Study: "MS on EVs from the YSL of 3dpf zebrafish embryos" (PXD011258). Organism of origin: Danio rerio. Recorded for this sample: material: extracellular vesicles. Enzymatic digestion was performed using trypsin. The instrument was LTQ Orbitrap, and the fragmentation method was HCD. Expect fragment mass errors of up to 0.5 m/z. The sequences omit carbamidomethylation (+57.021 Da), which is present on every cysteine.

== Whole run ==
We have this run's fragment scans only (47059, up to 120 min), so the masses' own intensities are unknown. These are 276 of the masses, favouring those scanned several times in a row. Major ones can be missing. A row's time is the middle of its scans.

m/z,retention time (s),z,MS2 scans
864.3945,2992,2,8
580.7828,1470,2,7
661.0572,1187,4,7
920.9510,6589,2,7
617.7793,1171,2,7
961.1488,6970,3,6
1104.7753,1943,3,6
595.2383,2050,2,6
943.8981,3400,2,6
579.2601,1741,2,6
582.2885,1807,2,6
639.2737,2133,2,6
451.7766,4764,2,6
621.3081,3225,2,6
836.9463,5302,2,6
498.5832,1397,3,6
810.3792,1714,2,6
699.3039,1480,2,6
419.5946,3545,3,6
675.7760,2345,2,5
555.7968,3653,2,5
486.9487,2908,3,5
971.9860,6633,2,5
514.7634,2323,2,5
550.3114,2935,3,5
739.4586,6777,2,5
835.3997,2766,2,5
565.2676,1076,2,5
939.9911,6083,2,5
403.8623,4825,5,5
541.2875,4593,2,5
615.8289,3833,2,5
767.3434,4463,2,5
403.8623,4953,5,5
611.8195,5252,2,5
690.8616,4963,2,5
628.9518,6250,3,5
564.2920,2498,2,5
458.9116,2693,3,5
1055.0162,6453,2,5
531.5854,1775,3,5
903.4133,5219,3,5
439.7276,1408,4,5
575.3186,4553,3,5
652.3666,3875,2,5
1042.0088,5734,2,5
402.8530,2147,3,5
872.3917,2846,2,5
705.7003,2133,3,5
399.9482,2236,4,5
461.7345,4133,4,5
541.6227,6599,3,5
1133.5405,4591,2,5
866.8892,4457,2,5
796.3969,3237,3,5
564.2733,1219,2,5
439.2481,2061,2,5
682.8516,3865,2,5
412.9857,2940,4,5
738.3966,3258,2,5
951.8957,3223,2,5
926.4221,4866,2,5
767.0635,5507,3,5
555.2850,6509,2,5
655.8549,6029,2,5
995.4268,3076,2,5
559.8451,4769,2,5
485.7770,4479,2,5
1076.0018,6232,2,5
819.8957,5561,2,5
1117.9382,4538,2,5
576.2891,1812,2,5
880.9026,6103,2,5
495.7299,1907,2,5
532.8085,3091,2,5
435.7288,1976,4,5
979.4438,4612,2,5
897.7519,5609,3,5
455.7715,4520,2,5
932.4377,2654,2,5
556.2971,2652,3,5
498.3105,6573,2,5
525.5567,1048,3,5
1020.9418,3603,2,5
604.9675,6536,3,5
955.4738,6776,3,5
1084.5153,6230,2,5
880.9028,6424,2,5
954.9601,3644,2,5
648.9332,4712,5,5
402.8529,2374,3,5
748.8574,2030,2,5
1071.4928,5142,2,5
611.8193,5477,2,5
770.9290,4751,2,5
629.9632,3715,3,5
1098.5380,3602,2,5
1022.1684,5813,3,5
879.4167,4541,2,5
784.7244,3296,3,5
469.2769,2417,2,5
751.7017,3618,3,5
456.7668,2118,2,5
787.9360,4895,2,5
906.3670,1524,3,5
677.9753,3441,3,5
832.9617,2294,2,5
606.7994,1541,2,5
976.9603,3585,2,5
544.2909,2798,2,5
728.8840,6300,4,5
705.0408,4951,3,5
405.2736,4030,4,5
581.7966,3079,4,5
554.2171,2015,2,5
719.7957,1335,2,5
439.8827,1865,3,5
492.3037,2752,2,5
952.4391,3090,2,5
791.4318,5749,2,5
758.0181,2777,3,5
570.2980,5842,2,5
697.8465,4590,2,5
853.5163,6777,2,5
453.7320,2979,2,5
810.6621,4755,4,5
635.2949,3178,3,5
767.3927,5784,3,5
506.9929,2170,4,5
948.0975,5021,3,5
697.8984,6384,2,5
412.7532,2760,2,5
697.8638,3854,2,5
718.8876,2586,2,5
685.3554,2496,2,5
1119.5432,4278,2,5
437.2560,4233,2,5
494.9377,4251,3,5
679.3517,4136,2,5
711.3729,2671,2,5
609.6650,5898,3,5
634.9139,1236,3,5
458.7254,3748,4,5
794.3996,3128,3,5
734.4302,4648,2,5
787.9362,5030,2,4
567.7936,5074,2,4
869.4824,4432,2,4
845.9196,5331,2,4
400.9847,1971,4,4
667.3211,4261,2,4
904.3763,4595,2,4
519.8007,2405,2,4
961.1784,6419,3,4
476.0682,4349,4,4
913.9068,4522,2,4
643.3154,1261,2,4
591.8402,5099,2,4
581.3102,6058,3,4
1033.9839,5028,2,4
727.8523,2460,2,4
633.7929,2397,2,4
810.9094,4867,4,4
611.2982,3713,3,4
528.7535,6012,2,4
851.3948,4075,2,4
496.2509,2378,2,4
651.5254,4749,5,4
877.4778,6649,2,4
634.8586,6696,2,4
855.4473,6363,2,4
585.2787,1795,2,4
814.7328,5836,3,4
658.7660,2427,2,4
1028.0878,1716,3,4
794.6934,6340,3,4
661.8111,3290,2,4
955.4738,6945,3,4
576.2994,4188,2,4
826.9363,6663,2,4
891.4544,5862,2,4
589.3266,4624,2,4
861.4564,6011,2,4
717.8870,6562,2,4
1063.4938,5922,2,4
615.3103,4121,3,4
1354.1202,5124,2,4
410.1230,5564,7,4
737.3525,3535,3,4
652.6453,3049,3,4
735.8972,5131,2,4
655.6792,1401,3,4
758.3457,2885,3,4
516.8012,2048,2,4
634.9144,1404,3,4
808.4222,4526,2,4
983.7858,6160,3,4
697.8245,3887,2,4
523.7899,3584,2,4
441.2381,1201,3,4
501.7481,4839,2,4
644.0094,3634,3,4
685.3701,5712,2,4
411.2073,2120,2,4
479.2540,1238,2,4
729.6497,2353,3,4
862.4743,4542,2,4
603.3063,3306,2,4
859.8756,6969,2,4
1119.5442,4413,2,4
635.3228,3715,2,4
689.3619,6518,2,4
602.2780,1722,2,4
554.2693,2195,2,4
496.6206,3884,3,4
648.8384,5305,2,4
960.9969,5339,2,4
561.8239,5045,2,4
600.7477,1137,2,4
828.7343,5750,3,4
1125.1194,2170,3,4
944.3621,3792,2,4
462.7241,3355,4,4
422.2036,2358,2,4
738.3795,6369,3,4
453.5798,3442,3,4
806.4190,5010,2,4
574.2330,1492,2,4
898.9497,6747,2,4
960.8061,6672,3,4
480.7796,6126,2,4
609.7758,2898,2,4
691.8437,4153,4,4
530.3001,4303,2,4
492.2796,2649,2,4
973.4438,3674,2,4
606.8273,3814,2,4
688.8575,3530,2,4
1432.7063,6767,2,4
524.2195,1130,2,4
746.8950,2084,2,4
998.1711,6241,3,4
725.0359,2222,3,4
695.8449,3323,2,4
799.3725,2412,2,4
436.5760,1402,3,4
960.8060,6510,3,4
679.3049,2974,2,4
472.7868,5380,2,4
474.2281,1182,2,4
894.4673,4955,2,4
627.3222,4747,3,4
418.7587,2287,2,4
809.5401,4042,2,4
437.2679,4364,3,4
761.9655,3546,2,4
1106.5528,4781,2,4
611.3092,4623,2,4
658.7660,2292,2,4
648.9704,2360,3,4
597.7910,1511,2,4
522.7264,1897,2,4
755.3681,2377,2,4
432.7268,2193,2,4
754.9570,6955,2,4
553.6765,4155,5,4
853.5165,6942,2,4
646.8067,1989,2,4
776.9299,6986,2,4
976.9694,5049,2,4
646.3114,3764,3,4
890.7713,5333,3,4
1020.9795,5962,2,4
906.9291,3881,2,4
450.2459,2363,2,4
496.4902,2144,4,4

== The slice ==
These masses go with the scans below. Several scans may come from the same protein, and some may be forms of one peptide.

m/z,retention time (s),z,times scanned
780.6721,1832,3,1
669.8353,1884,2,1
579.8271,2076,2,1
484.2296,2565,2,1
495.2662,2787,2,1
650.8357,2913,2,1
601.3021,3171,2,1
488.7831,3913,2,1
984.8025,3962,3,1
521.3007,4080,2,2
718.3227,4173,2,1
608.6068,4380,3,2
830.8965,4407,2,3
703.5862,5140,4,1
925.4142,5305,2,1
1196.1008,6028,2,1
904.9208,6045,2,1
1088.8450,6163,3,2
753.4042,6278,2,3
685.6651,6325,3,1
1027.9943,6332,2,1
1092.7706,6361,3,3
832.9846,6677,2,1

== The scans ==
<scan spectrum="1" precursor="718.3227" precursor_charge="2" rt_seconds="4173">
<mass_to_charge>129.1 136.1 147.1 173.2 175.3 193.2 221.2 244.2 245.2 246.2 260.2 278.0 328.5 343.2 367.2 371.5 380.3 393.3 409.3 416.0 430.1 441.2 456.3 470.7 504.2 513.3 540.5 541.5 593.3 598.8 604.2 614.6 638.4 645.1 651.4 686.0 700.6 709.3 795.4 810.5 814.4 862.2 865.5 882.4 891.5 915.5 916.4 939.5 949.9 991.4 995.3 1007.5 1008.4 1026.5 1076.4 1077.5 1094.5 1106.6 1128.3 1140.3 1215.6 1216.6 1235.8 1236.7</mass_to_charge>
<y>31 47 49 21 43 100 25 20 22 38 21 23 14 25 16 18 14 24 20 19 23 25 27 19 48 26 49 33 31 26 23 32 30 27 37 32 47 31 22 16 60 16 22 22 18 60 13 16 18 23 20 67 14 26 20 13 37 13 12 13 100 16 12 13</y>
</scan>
Best match: GYGDQTYFDEIK - 99%
Source protein: Transcription elongation factor SPT6 (supt6h, Q8UVK2)
Fragment matches:
m/z 147.1: y1
m/z 260.2: y2
m/z 504.2: y4
m/z 651.4: y5
m/z 814.4: y6
m/z 915.5: y7
m/z 1215.6: y10
m/z 221.2: b2
m/z 278.0: b3
m/z 393.3: b4
m/z 129.1: y1-H2O
m/z 1026.5: y8-NH3
m/z 604.2: b6-H2O
m/z 193.2: a2
m/z 709.3: parent-H2O++
m/z 136.1: imm Y
m/z 916.4: y7 isotope
m/z 1216.6: y10 isotope

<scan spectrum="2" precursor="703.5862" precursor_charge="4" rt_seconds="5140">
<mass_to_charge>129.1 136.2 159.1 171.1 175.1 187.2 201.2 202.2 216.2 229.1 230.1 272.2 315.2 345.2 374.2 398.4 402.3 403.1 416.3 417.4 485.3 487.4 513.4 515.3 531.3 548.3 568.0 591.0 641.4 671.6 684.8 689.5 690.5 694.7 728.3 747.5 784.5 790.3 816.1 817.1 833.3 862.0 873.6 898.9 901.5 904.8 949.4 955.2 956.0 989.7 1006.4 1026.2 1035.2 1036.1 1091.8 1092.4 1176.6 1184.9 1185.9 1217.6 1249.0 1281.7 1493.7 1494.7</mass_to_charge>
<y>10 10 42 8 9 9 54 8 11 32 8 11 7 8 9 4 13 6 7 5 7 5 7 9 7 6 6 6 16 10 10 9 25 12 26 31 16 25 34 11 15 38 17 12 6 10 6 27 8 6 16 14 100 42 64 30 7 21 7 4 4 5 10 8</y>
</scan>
Best match: VESGAWICYDHPDFKGQQYILER - 99%
Source protein: Gamma-crystallin N-B (crygnb, Q6DGY7)
Fragment matches:
m/z 175.1: y1
m/z 949.4: y7
m/z 1006.4: y8
m/z 568.0: y9++
m/z 1281.7: y10
m/z 641.4: y10++
m/z 1493.7: y12
m/z 747.5: y12++
m/z 816.1: y13++
m/z 873.6: y14++
m/z 955.2: y15++
m/z 1035.2: y16++
m/z 1091.8: y17++
m/z 728.3: y17+++
m/z 1184.9: y18++
m/z 790.3: y18+++
m/z 1249.0: y20++
m/z 862.0: y21+++
m/z 904.8: y22+++
m/z 229.1: b2
m/z 187.2: b4++
m/z 513.4: y4-NH3
m/z 1026.2: y16-H2O++
m/z 201.2: a2
m/z 345.2: a4
m/z 136.2: imm Y
m/z 159.1: imm W
m/z 1494.7: y12 isotope

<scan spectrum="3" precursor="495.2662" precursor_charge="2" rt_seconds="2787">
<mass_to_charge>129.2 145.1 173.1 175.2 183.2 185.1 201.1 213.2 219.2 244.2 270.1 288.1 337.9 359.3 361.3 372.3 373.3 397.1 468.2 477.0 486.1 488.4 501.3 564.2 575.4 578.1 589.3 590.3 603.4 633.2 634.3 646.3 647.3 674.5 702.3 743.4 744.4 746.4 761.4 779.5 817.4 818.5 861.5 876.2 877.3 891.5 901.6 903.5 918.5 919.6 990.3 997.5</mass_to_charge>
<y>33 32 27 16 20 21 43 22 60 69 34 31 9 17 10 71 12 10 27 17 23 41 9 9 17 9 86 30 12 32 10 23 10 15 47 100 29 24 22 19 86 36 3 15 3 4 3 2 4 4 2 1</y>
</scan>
Best match: ATDLTEIAR - 99%
Source protein: All-trans-retinyl ester 13-cis isomerohydrolase (rpe65b, A9C3R9) (or a close relative)
Fragment matches:
m/z 175.2: y1
m/z 359.3: y3
m/z 488.4: y4
m/z 589.3: y5
m/z 702.3: y6
m/z 817.4: y7
m/z 918.5: y8
m/z 173.1: b2
m/z 288.1: b3
m/z 744.4: b7
m/z 901.6: y8-NH3
m/z 270.1: b3-H2O
m/z 145.1: a2
m/z 486.1: parent-H2O++
m/z 590.3: y5 isotope
m/z 818.5: y7 isotope

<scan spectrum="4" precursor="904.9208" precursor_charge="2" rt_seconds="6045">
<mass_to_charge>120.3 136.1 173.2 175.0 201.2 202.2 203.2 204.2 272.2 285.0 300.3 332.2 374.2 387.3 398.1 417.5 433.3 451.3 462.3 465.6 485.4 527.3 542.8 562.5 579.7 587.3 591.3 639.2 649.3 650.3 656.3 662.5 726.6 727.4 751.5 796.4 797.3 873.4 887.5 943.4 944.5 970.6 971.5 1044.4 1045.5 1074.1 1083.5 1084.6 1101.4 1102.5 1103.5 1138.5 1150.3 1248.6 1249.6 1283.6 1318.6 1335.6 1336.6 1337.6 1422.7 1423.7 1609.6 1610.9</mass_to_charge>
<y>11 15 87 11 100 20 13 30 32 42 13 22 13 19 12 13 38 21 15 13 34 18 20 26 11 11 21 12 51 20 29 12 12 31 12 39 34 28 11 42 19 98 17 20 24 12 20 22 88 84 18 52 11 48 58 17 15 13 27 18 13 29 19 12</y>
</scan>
Best match: SLADSSFGTFFSETGAGK - 99%
Source protein: Tubulin, alpha 4 like isoform X1 (tuba4l, A0AC58H0C5)
Fragment matches:
m/z 204.2: y2
m/z 332.2: y4
m/z 433.3: y5
m/z 562.5: y6
m/z 649.3: y7
m/z 796.4: y8
m/z 943.4: y9
m/z 1044.4: y10
m/z 1101.4: y11
m/z 1248.6: y12
m/z 1335.6: y13
m/z 1422.7: y14
m/z 201.2: b2
m/z 272.2: b3
m/z 387.3: b4
m/z 1083.5: y11-H2O
m/z 1318.6: y13-NH3
m/z 173.2: a2
m/z 650.3: y7 isotope
m/z 944.5: y9 isotope

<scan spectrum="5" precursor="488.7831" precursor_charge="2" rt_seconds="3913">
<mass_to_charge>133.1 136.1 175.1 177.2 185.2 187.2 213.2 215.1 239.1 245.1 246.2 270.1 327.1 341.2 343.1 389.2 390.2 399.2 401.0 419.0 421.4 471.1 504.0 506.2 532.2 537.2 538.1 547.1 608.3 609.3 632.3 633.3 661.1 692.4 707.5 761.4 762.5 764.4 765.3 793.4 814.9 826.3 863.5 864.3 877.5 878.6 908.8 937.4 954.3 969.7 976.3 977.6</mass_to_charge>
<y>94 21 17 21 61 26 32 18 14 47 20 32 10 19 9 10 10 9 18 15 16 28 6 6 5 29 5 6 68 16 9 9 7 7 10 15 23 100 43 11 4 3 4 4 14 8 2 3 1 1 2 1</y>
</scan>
Best match: VLGVAFASGR - 99%
Source protein: Transcription elongation factor SPT6 (supt6h, Q8UVK2)
Fragment matches:
m/z 175.1: y1
m/z 390.2: y4
m/z 537.2: y5
m/z 608.3: y6
m/z 707.5: y7
m/z 764.4: y8
m/z 877.5: y9
m/z 213.2: b2
m/z 270.1: b3
m/z 215.1: y2-NH3
m/z 185.2: a2
m/z 341.2: a4
m/z 538.1: y5 isotope
m/z 609.3: y6 isotope
m/z 765.3: y8 isotope
m/z 878.6: y9 isotope

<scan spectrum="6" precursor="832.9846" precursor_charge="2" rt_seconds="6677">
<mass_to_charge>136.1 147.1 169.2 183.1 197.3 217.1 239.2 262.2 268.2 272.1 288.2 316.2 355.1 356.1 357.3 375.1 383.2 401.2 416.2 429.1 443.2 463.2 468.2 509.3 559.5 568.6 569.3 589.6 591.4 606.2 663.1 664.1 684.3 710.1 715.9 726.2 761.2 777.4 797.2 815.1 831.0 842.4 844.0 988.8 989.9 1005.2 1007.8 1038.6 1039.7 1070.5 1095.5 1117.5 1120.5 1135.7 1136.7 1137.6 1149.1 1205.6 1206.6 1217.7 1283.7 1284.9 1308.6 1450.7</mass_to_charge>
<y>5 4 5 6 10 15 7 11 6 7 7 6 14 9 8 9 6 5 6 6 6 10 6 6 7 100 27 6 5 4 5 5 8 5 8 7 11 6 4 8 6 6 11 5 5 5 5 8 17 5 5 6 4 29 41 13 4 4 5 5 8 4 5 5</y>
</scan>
Best match: LTAPFPPVGTPIVLDK - 99%
Source protein: Collagen type VIII alpha 1 (col8a1a, B7SW26)
Fragment matches:
m/z 147.1: y1
m/z 262.2: y2
m/z 375.1: y3
m/z 684.3: y6
m/z 842.4: y8
m/z 1038.6: y10
m/z 1135.7: y11
m/z 568.6: y11++
m/z 383.2: b4
m/z 569.3: y5-H2O
m/z 1117.5: y11-H2O
m/z 197.3: b2-H2O
m/z 268.2: b3-H2O
m/z 355.1: a4

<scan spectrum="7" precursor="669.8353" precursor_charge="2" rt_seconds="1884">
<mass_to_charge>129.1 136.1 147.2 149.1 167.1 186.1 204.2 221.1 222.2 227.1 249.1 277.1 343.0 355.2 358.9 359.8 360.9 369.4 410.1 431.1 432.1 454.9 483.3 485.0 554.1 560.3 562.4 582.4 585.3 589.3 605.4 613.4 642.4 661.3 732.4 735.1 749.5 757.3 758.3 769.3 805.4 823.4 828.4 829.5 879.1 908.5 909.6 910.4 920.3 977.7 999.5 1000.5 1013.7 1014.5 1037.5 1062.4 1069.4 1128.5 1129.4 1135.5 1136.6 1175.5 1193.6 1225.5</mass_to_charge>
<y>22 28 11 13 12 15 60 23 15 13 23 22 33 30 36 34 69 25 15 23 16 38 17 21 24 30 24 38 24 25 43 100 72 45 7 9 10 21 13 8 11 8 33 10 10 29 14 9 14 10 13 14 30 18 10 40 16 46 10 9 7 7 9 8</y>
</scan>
Best match: LPDGQADGGPGAVGK - 99%
Source protein: Alpha-(1,6)-fucosyltransferase isoform X1 (fut8a, A0AC58HP24)
Fragment matches:
m/z 147.2: y1
m/z 204.2: y2
m/z 585.3: y7
m/z 642.4: y8
m/z 757.3: y9
m/z 828.4: y10
m/z 1013.7: y12
m/z 1128.5: y13
m/z 1225.5: y14
m/z 613.4: y14++
m/z 582.4: b6
m/z 908.5: b10
m/z 1135.5: b13
m/z 129.1: y1-H2O
m/z 186.1: y2-H2O
m/z 1175.5: b14-NH3
m/z 355.2: a4
m/z 483.3: a5
m/z 758.3: y9 isotope
m/z 829.5: y10 isotope
m/z 909.6: b10 isotope
m/z 1014.5: y12 isotope
m/z 1129.4: y13 isotope
m/z 1136.6: b13 isotope

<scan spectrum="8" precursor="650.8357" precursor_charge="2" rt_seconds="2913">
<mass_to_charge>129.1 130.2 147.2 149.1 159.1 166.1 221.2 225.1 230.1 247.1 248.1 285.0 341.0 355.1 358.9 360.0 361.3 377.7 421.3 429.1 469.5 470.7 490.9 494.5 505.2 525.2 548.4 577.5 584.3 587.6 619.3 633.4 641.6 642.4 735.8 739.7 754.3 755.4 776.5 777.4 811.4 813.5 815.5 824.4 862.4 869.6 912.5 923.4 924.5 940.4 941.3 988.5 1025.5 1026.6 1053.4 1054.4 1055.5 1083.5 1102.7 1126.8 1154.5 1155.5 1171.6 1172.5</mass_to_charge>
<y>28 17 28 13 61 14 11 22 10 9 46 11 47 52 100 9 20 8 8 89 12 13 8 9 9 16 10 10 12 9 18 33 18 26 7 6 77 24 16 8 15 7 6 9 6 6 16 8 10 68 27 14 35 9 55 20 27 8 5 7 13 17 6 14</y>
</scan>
Best match: [+42.0106]-RNPDTQWITK - 70% / other - 30%
Source protein: Ribosomal protein L15 (rpl15, Q6DHS3), if the peptide is right
Fragment matches:
m/z 147.2: y1
m/z 248.1: y2
m/z 361.3: y3
m/z 776.5: y6
m/z 988.5: y8
m/z 1102.7: y9
m/z 525.2: b4
m/z 754.3: b6
m/z 377.7: b6++
m/z 940.4: b7
m/z 470.7: b7++
m/z 1053.4: b8
m/z 1154.5: b9
m/z 129.1: y1-H2O
m/z 230.1: y2-H2O
m/z 923.4: b7-NH3
m/z 285.0: a2
m/z 159.1: imm W
m/z 755.4: b6 isotope
m/z 777.4: y6 isotope
m/z 941.3: b7 isotope
m/z 1054.4: b8 isotope

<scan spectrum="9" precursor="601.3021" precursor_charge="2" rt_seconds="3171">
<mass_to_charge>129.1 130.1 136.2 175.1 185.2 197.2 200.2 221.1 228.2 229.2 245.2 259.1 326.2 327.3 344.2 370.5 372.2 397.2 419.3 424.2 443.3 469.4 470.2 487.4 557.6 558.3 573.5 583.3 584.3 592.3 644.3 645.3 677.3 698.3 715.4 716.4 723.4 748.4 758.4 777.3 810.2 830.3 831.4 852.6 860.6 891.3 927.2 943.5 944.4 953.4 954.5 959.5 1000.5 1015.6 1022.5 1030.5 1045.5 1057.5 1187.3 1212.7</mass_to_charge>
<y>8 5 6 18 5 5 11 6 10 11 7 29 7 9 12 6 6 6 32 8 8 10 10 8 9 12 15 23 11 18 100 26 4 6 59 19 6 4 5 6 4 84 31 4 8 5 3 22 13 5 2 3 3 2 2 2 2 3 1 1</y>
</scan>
Best match: GSNLDAPQPFR - 99%
Source protein: DNA (cytosine-5)-methyltransferase (dnmt1, A0A8M6YUX4)
Fragment matches:
m/z 175.1: y1
m/z 419.3: y3
m/z 644.3: y5
m/z 715.4: y6
m/z 830.3: y7
m/z 943.5: y8
m/z 1057.5: y9
m/z 259.1: b3
m/z 372.2: b4
m/z 558.3: b6
m/z 698.3: y6-NH3
m/z 470.2: b5-NH3
m/z 344.2: a4
m/z 592.3: parent-H2O++
m/z 645.3: y5 isotope
m/z 716.4: y6 isotope
m/z 831.4: y7 isotope
m/z 944.4: y8 isotope

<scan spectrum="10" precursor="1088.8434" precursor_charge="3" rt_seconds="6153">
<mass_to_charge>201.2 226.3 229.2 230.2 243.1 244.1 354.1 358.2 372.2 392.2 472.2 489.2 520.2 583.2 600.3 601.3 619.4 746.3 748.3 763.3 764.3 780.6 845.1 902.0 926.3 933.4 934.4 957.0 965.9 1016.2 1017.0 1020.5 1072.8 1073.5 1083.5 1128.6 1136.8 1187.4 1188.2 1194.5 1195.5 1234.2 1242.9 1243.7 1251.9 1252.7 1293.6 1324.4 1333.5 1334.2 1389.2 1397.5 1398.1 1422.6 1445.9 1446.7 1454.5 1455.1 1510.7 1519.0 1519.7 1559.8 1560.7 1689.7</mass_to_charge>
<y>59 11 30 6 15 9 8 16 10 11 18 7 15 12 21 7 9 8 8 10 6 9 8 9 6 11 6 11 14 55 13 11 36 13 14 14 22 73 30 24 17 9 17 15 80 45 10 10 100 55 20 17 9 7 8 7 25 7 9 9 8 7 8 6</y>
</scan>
Best match: DIENQYETQITQIEHEVSSSGQEVQSSAK - 99%
Source protein: Keratin, type I cytoskeletal 9 (KRT9, P35527, Homo sapiens) (or a close relative), a common contaminant
Fragment matches:
m/z 392.2: y4
m/z 520.2: y5
m/z 619.4: y6
m/z 748.3: y7
m/z 933.4: y9
m/z 1020.5: y10
m/z 1194.5: y12
m/z 1293.6: y13
m/z 1422.6: y14
m/z 780.6: y15++
m/z 845.1: y16++
m/z 965.9: y18++
m/z 1016.2: y19++
m/z 1072.8: y20++
m/z 1136.8: y21++
m/z 1187.4: y22++
m/z 1251.9: y23++
m/z 1333.5: y24++
m/z 1397.5: y25++
m/z 1454.5: y26++
m/z 1519.0: y27++
m/z 229.2: b2
m/z 358.2: b3
m/z 472.2: b4
m/z 600.3: b5
m/z 763.3: b6
m/z 583.2: b5-NH3
m/z 746.3: b6-NH3
m/z 201.2: a2
m/z 601.3: b5 isotope
m/z 764.3: b6 isotope
m/z 934.4: y9 isotope
m/z 1195.5: y12 isotope

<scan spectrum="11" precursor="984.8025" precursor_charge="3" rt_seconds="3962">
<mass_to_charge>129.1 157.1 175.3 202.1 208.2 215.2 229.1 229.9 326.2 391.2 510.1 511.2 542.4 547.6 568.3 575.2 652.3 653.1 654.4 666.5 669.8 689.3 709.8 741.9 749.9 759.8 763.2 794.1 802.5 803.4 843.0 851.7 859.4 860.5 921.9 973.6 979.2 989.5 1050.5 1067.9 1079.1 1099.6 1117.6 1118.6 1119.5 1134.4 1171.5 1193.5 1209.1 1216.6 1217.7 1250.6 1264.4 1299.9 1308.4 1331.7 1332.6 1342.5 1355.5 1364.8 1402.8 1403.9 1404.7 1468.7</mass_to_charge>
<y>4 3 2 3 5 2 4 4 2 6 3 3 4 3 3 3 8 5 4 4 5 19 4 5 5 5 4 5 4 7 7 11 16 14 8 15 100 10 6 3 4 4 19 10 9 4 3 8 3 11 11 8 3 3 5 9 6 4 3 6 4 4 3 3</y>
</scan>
Best match: QPLDNTQGEKPNNNADVEEGINALSER - 99%
Source protein: Solute carrier family 13 (Sodium-dependent dicarboxylate transporter), member 2 (slc13a2, Q6P3L2)
Fragment matches:
m/z 391.2: y3
m/z 575.2: y5
m/z 689.3: y6
m/z 859.4: y8
m/z 1117.6: y10
m/z 1216.6: y11
m/z 1331.7: y12
m/z 666.5: y12++
m/z 1402.8: y13
m/z 568.3: b5
m/z 157.1: y1-H2O
m/z 1099.6: y10-H2O
m/z 652.3: b6-NH3
m/z 709.8: b13-H2O++
m/z 979.2: parent-H2O+++
m/z 1118.6: y10 isotope
m/z 1332.6: y12 isotope

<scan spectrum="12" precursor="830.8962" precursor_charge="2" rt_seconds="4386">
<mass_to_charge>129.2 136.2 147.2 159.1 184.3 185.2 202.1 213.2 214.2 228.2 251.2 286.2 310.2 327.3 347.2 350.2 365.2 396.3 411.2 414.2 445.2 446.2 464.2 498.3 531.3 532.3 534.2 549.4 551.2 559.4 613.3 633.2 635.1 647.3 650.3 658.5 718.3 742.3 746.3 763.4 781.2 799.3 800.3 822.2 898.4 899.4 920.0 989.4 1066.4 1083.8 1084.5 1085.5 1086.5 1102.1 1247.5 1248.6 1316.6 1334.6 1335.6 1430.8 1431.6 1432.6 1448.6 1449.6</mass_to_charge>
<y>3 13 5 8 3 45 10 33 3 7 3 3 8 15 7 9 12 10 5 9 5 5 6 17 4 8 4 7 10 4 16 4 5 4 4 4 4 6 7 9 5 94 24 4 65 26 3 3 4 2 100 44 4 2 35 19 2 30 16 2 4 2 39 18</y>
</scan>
Best match: VLNSYWVGEDSTYK - 99%
Source protein: Ribosomal protein L15 (rpl15, Q6DHS3)
Fragment matches:
m/z 411.2: y3
m/z 498.3: y4
m/z 613.3: y5
m/z 742.3: y6
m/z 799.3: y7
m/z 898.4: y8
m/z 1084.5: y9
m/z 1247.5: y10
m/z 1334.6: y11
m/z 1448.6: y12
m/z 213.2: b2
m/z 327.3: b3
m/z 414.2: b4
m/z 763.4: b6
m/z 129.2: y1-H2O
m/z 1066.4: y9-H2O
m/z 1316.6: y11-H2O
m/z 1431.6: y12-NH3
m/z 396.3: b4-H2O
m/z 559.4: b5-H2O
m/z 746.3: b6-NH3
m/z 185.2: a2
m/z 549.4: a5
m/z 310.2: y2 or b3-NH3
m/z 136.2: imm Y
m/z 159.1: imm W
m/z 800.3: y7 isotope
m/z 899.4: y8 isotope
m/z 1085.5: y9 isotope
m/z 1248.6: y10 isotope
m/z 1335.6: y11 isotope
m/z 1432.6: y12-NH3 isotope
m/z 1449.6: y12 isotope

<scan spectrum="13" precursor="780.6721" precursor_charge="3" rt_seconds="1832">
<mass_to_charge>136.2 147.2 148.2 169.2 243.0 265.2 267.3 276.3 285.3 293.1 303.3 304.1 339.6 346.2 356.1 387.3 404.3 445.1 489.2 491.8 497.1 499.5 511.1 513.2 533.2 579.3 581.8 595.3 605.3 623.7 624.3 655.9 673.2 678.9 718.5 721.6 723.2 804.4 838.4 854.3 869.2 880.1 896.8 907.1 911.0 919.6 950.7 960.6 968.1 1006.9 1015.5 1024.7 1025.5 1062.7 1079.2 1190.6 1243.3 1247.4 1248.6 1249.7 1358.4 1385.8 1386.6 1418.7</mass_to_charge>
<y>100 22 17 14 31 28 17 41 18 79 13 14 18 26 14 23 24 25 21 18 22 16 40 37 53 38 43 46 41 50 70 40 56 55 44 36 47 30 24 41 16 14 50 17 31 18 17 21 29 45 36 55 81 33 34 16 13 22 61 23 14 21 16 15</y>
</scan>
Best match: YEEQDEEAVGEEQDGVEKEK - 90%
Source protein: Solute carrier family 13 (Sodium-dependent dicarboxylate transporter), member 2 (slc13a2, Q6P3L2)
Fragment matches:
m/z 147.2: y1
m/z 276.3: y2
m/z 404.3: y3
m/z 533.2: y4
m/z 267.3: y4++
m/z 804.4: y7
m/z 1190.6: y10
m/z 1247.4: y11
m/z 624.3: y11++
m/z 838.4: y15++
m/z 1024.7: y18++
m/z 293.1: b2
m/z 387.3: y3-NH3
m/z 265.2: a2
m/z 136.2: imm Y

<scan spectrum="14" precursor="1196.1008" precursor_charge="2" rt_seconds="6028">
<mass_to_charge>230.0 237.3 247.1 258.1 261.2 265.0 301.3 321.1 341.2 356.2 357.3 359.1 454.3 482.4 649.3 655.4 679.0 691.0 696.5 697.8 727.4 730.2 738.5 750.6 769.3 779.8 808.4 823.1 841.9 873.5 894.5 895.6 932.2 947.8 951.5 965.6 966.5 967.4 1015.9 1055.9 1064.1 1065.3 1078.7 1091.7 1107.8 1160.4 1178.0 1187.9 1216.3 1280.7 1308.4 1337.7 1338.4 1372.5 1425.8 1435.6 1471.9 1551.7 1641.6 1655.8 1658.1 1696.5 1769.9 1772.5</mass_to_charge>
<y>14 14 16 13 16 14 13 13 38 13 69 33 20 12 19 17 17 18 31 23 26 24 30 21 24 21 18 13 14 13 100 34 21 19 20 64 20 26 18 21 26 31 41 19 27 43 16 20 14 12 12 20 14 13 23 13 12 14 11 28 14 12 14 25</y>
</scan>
Best match: TYPCTISGSSCVLAPTPELPLK - 99%
Source protein: Uncharacterized protein isoform X1 (si:ch211-113g11.6, A0AC58HGW0)
Fragment matches:
m/z 357.3: y3
m/z 696.5: y6
m/z 894.5: y8
m/z 965.6: y9
m/z 1078.7: y10
m/z 1337.7: y12
m/z 1655.8: y16
m/z 1064.1: y20++
m/z 265.0: b2
m/z 967.4: b9
m/z 247.1: b2-H2O
m/z 895.6: y8 isotope
m/z 966.5: y9 isotope

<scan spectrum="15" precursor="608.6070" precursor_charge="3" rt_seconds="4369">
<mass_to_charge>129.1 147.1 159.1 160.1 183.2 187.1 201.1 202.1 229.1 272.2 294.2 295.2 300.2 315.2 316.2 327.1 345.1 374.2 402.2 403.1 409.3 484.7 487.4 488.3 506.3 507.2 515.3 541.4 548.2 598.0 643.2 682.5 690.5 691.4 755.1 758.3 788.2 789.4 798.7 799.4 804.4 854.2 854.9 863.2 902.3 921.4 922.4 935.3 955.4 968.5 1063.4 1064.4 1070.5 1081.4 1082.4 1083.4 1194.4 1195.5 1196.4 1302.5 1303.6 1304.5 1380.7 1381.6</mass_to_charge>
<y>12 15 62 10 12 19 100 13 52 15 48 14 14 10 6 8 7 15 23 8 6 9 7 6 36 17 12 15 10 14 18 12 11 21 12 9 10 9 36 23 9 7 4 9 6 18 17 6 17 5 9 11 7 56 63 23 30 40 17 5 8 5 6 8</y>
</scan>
Against scan 2, this peptide measures about 987.52 Da lighter. Recurring here: scan 2's b2 and b4++. Shifted by that mass, divided by the ion's charge: scan 2's y10 to 294.2 (y2 here), y12 to 506.3 (y4 here), y16++ to 541.4 (y8++ here), y17++ to 598.0 (y9++ here), y20++ to 755.1 (y12++ here).
Best match: VESGAWICYDHPDFK - 99%
Source protein: Gamma-crystallin N-B (crygnb, Q6DGY7)
Fragment matches:
m/z 147.1: y1
m/z 294.2: y2
m/z 409.3: y3
m/z 506.3: y4
m/z 643.2: y5
m/z 758.3: y6
m/z 921.4: y7
m/z 1081.4: y8
m/z 541.4: y8++
m/z 1194.4: y9
m/z 598.0: y9++
m/z 1380.7: y10
m/z 484.7: y11+++
m/z 755.1: y12++
m/z 798.7: y13++
m/z 863.2: y14++
m/z 229.1: b2
m/z 187.1: b4++
m/z 129.1: y1-H2O
m/z 1063.4: y8-H2O
m/z 1064.4: y8-NH3
m/z 201.1: a2
m/z 345.1: a4
m/z 159.1: imm W

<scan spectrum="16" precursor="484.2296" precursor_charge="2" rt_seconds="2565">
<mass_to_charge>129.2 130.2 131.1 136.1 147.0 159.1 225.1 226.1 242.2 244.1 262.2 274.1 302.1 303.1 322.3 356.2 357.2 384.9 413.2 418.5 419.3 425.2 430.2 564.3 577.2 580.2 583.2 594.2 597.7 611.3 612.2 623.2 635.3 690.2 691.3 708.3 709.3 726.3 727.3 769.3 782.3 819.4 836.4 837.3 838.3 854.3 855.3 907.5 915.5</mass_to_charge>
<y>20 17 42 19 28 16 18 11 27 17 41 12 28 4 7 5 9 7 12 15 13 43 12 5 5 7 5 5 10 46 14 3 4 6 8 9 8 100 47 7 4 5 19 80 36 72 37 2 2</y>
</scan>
Best match: IQDWYDK - 98%
Source protein: Keratin, type I cytoskeletal 9 (KRT9, P35527, Homo sapiens) (or a close relative), a common contaminant
Fragment matches:
m/z 147.0: y1
m/z 262.2: y2
m/z 425.2: y3
m/z 611.3: y4
m/z 726.3: y5
m/z 854.3: y6
m/z 242.2: b2
m/z 357.2: b3
m/z 129.2: y1-H2O
m/z 244.1: y2-H2O
m/z 594.2: y4-NH3
m/z 708.3: y5-H2O
m/z 836.4: y6-H2O
m/z 837.3: y6-NH3
m/z 225.1: b2-NH3
m/z 136.1: imm Y
m/z 159.1: imm W
m/z 612.2: y4 isotope
m/z 727.3: y5 isotope
m/z 838.3: y6-NH3 isotope
m/z 855.3: y6 isotope

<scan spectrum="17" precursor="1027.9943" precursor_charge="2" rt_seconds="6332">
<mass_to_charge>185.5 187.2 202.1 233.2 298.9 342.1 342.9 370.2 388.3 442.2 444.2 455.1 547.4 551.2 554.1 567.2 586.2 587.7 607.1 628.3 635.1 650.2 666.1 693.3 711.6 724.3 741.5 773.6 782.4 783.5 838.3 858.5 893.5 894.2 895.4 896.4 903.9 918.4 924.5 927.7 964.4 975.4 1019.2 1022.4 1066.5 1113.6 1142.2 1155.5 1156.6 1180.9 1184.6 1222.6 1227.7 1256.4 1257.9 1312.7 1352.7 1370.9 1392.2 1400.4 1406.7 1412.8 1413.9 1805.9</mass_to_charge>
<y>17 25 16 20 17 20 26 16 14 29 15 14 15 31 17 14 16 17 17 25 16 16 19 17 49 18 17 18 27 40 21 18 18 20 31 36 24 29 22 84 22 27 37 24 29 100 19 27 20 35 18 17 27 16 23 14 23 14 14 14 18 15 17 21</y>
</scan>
Best match: SNPAGTDWISMIACPIGHK - 99%
Source protein: a variant or close relative of Fish-egg lectin-like isoform X1 (si:ch211-251f6.7, A0AC58GIX1)
Fragment matches:
m/z 551.2: y5
m/z 711.6: y6
m/z 782.4: y7
m/z 895.4: y8
m/z 1113.6: y10
m/z 1412.8: y12
m/z 927.7: y17++
m/z 202.1: b2
m/z 298.9: b3
m/z 370.2: b4
m/z 693.3: y6-H2O
m/z 924.5: b9-H2O
m/z 342.1: a4
m/z 1019.2: parent-H2O++
m/z 1413.9: y12 isotope

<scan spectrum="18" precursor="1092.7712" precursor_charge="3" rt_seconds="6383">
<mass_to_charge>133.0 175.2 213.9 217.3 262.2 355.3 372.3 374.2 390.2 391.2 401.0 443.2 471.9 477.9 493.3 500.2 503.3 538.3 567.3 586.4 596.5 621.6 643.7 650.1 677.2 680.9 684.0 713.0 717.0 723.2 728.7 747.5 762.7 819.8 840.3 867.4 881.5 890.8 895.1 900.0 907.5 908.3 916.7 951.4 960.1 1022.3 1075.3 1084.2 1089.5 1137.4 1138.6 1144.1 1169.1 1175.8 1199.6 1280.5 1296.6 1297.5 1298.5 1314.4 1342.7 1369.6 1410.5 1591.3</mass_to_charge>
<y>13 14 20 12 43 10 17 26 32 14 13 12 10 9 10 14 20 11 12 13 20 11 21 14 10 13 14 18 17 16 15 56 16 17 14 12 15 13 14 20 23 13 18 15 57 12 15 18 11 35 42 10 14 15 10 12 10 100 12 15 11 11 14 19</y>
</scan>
Best match: MELFEGCNYTGQCM[+15.9949]ELCDDCPFLQSR - 90% / M[+15.9949]ELFEGCNYTGQCMELCDDCPFLQSR - 5%
Same sequence; the site is what is uncertain.
Source protein: Gamma-crystallin N-B (crygnb, Q6DGY7)
Fragment matches (top candidate):
m/z 175.2: y1
m/z 262.2: y2
m/z 390.2: y3
m/z 747.5: y6
m/z 907.5: y7
m/z 1137.4: y9
m/z 1297.5: y10
m/z 374.2: b3
m/z 867.4: b7
m/z 372.3: y3-H2O
m/z 1280.5: y10-NH3
m/z 1369.6: y22-H2O++
m/z 493.3: a4
m/z 503.3: y4 or b4-H2O
m/z 1314.4: y21++ or b21++
m/z 908.3: y7 isotope
m/z 1298.5: y10 isotope

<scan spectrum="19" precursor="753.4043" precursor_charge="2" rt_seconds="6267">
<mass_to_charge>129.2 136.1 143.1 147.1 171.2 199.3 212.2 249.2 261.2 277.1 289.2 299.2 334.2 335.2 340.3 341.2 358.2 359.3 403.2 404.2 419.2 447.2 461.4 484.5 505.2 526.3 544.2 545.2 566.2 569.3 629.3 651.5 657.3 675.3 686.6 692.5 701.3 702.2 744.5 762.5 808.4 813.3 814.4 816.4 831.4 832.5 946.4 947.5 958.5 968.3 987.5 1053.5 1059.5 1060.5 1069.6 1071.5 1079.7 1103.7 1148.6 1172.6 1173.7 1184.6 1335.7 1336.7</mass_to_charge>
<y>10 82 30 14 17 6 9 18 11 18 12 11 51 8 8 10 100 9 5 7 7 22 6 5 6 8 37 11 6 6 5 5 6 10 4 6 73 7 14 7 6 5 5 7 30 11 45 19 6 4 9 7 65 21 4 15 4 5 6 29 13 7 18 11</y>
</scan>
Best match: AVYLLDSSIWPNK - 99%
Source protein: Alpha-2-macroglobulin-like protein 1 (a2m3f, A0AB32TGY7)
Fragment matches:
m/z 147.1: y1
m/z 261.2: y2
m/z 358.2: y3
m/z 544.2: y4
m/z 831.4: y7
m/z 946.4: y8
m/z 1059.5: y9
m/z 1172.6: y10
m/z 1335.7: y11
m/z 171.2: b2
m/z 334.2: b3
m/z 447.2: b4
m/z 675.3: b6
m/z 762.5: b7
m/z 1148.6: b10
m/z 129.2: y1-H2O
m/z 341.2: y3-NH3
m/z 526.3: y4-H2O
m/z 143.1: a2
m/z 419.2: a4
m/z 136.1: imm Y
m/z 359.3: y3 isotope
m/z 545.2: y4 isotope
m/z 832.5: y7 isotope
m/z 947.5: y8 isotope
m/z 1060.5: y9 isotope
m/z 1173.7: y10 isotope
m/z 1336.7: y11 isotope

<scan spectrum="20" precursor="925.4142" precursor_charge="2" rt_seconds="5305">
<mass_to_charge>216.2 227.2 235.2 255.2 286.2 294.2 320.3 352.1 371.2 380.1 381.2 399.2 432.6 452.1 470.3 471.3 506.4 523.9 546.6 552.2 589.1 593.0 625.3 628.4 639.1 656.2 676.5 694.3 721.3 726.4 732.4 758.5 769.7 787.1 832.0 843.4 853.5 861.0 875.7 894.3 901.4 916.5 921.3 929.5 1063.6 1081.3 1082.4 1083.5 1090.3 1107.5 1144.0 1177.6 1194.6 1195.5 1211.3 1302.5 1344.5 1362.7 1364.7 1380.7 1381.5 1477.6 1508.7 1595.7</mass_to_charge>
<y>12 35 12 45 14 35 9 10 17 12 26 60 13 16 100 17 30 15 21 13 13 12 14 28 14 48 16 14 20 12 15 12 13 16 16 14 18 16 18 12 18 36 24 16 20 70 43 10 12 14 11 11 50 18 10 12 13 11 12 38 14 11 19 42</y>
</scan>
Against scan 15, the neutral mass is about 26.01 Da heavier. Recurring here: that scan's y2, y4, y6, y7, y8, y9 and y10. Moved by the same mass: scan 15's b2 to 255.2.
Best match: [+26.0157]-VESGAWICYDHPDFK - 80% / other - 20%
Source protein: Gamma-crystallin N-B (crygnb, Q6DGY7), if the peptide is right
Fragment matches:
m/z 294.2: y2
m/z 506.4: y4
m/z 758.5: y6
m/z 921.3: y7
m/z 1081.3: y8
m/z 1194.6: y9
m/z 1380.7: y10
m/z 726.4: y11++
m/z 1508.7: y12
m/z 1595.7: y13
m/z 255.2: b2
m/z 399.2: b4
m/z 470.3: b5
m/z 656.2: b6
m/z 929.5: b8
m/z 1344.5: b11
m/z 625.3: y5-H2O
m/z 1177.6: y9-NH3
m/z 1362.7: y10-H2O
m/z 381.2: b4-H2O
m/z 227.2: a2
m/z 371.2: a4
m/z 628.4: a6
m/z 916.5: parent-H2O++
m/z 471.3: b5 isotope
m/z 1082.4: y8 isotope
m/z 1195.5: y9 isotope
m/z 1381.5: y10 isotope

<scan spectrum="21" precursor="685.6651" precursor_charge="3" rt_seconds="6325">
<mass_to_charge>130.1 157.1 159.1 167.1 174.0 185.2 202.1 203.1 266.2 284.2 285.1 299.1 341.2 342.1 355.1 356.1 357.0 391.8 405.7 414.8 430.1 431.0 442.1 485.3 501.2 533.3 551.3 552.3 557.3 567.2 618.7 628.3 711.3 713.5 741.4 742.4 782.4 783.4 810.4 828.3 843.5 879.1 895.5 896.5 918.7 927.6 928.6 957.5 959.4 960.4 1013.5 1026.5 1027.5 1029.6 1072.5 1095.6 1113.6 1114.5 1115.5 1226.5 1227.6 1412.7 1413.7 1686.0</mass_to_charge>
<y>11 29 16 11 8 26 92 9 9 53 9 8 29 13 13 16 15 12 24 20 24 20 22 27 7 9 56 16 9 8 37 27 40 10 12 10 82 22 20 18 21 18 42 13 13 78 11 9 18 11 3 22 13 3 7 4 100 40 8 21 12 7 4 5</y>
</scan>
The same neutral mass as scan 17, in a different charge state and at about the same time. Recurring here: that scan's b3, y5, y6, y7, y8, y10, y12 and y17++.
Best match: SNPAGTDWISMIACPIGHK - 99%
Source protein: a variant or close relative of Fish-egg lectin-like isoform X1 (si:ch211-251f6.7, A0AC58GIX1)
Fragment matches:
m/z 284.2: y2
m/z 341.2: y3
m/z 551.3: y5
m/z 711.3: y6
m/z 356.1: y6++
m/z 782.4: y7
m/z 391.8: y7++
m/z 895.5: y8
m/z 1026.5: y9
m/z 1113.6: y10
m/z 557.3: y10++
m/z 1226.5: y11
m/z 1412.7: y12
m/z 1686.0: y15
m/z 843.5: y15++
m/z 879.1: y16++
m/z 927.6: y17++
m/z 618.7: y17+++
m/z 202.1: b2
m/z 299.1: b3
m/z 1029.6: b10
m/z 130.1: y1-NH3
m/z 266.2: y2-H2O
m/z 533.3: y5-H2O
m/z 1095.6: y10-H2O
m/z 628.3: b12-H2O++
m/z 174.0: a2
m/z 159.1: imm W
m/z 552.3: y5 isotope
m/z 783.4: y7 isotope
m/z 896.5: y8 isotope
m/z 1027.5: y9 isotope
m/z 1114.5: y10 isotope
m/z 1227.6: y11 isotope
m/z 1413.7: y12 isotope

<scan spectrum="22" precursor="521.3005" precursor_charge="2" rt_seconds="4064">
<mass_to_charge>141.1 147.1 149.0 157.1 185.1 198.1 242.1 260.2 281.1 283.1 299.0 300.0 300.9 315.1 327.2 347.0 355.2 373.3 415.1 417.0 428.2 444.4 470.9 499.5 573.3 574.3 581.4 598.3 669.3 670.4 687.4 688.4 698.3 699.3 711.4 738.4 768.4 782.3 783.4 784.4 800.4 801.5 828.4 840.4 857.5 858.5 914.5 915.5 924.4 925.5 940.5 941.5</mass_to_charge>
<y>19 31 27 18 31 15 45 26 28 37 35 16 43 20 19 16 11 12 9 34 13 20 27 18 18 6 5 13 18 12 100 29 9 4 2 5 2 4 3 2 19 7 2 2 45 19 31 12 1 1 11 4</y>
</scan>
Best match: unknown

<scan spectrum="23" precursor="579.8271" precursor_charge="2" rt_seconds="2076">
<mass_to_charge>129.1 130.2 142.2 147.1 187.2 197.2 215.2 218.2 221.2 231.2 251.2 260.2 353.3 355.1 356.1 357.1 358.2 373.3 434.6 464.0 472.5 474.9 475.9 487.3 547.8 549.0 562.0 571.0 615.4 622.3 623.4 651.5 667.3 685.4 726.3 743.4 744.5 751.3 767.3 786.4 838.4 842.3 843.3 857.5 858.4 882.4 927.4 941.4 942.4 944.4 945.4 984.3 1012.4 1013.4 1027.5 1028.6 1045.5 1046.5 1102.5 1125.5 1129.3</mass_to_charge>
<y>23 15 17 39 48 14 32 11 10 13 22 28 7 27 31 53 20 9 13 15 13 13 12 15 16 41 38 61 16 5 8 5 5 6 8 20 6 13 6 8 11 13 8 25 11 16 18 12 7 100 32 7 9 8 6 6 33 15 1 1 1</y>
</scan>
Best match: LTSNQQNILK - 99%
Source protein: Transmembrane protein 33 (tmem33, Q803C2)
Fragment matches:
m/z 147.1: y1
m/z 260.2: y2
m/z 373.3: y3
m/z 487.3: y4
m/z 615.4: y5
m/z 743.4: y6
m/z 857.5: y7
m/z 944.4: y8
m/z 1045.5: y9
m/z 215.2: b2
m/z 786.4: b7
m/z 1012.4: b9
m/z 129.1: y1-H2O
m/z 726.3: y6-NH3
m/z 927.4: y8-NH3
m/z 1027.5: y9-H2O
m/z 197.2: b2-H2O
m/z 882.4: b8-NH3
m/z 187.2: a2
m/z 571.0: parent-H2O++
m/z 744.5: y6 isotope
m/z 858.4: y7 isotope
m/z 945.4: y8 isotope
m/z 1046.5: y9 isotope

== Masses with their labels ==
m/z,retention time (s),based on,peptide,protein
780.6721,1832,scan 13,YEEQDEEAVGEEQDGVEKEK,slc13a2
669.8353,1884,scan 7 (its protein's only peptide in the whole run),LPDGQADGGPGAVGK,fut8a (rests on one peptide)
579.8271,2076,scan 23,LTSNQQNILK,tmem33
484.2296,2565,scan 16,IQDWYDK,"KRT9 of Homo sapiens (or a close relative), a contaminant"
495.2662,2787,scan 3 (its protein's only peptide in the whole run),ATDLTEIAR,rpe65b (or a close relative) (rests on one peptide)
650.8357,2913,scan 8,[+42.0106]-RNPDTQWITK (uncertain),"rpl15, if the peptide is right"
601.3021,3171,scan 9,GSNLDAPQPFR,dnmt1
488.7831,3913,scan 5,VLGVAFASGR,supt6h
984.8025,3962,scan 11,QPLDNTQGEKPNNNADVEEGINALSER,slc13a2
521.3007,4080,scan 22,not assigned,-
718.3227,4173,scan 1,GYGDQTYFDEIK,supt6h
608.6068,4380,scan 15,VESGAWICYDHPDFK,crygnb
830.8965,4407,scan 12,VLNSYWVGEDSTYK,rpl15
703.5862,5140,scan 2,VESGAWICYDHPDFKGQQYILER,crygnb
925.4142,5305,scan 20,[+26.0157]-VESGAWICYDHPDFK (uncertain),"crygnb, if the peptide is right"
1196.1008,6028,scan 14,TYPCTISGSSCVLAPTPELPLK,si:ch211-113g11.6
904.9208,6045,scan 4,SLADSSFGTFFSETGAGK,tuba4l
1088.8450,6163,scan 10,DIENQYETQITQIEHEVSSSGQEVQSSAK,"KRT9 of Homo sapiens (or a close relative), a contaminant"
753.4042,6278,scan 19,AVYLLDSSIWPNK,a2m3f
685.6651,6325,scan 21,SNPAGTDWISMIACPIGHK,a variant or close relative of si:ch211-251f6.7
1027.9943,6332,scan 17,SNPAGTDWISMIACPIGHK,a variant or close relative of si:ch211-251f6.7
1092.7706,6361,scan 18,MELFEGCNYTGQCM[+15.9949]ELCDDCPFLQSR (site uncertain),crygnb
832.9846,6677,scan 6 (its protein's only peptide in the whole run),LTAPFPPVGTPIVLDK,col8a1a (rests on one peptide)

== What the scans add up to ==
- Scans 1 and 5: 2 peptides of Transcription elongation factor SPT6 (supt6h, Q8UVK2). These scans cover residues 670-681 and 772-781 of its 1726 residues.
- Scans 2, 15 and 18: 3 peptides of Gamma-crystallin N-B (crygnb, Q6DGY7). These scans cover residues 44-66 and 97-122 of its 183 residues. Scan 20 may belong here too.
- Scans 10 and 16: 2 peptides of Keratin, type I cytoskeletal 9 (KRT9, P35527, Homo sapiens), a common contaminant. These scans cover residues 185-191 and 340-368 of its 623 residues.
- Scans 11 and 13: 2 peptides of Solute carrier family 13 (Sodium-dependent dicarboxylate transporter), member 2 (slc13a2, Q6P3L2). These scans cover residues 194-220 and 408-427 of its 613 residues.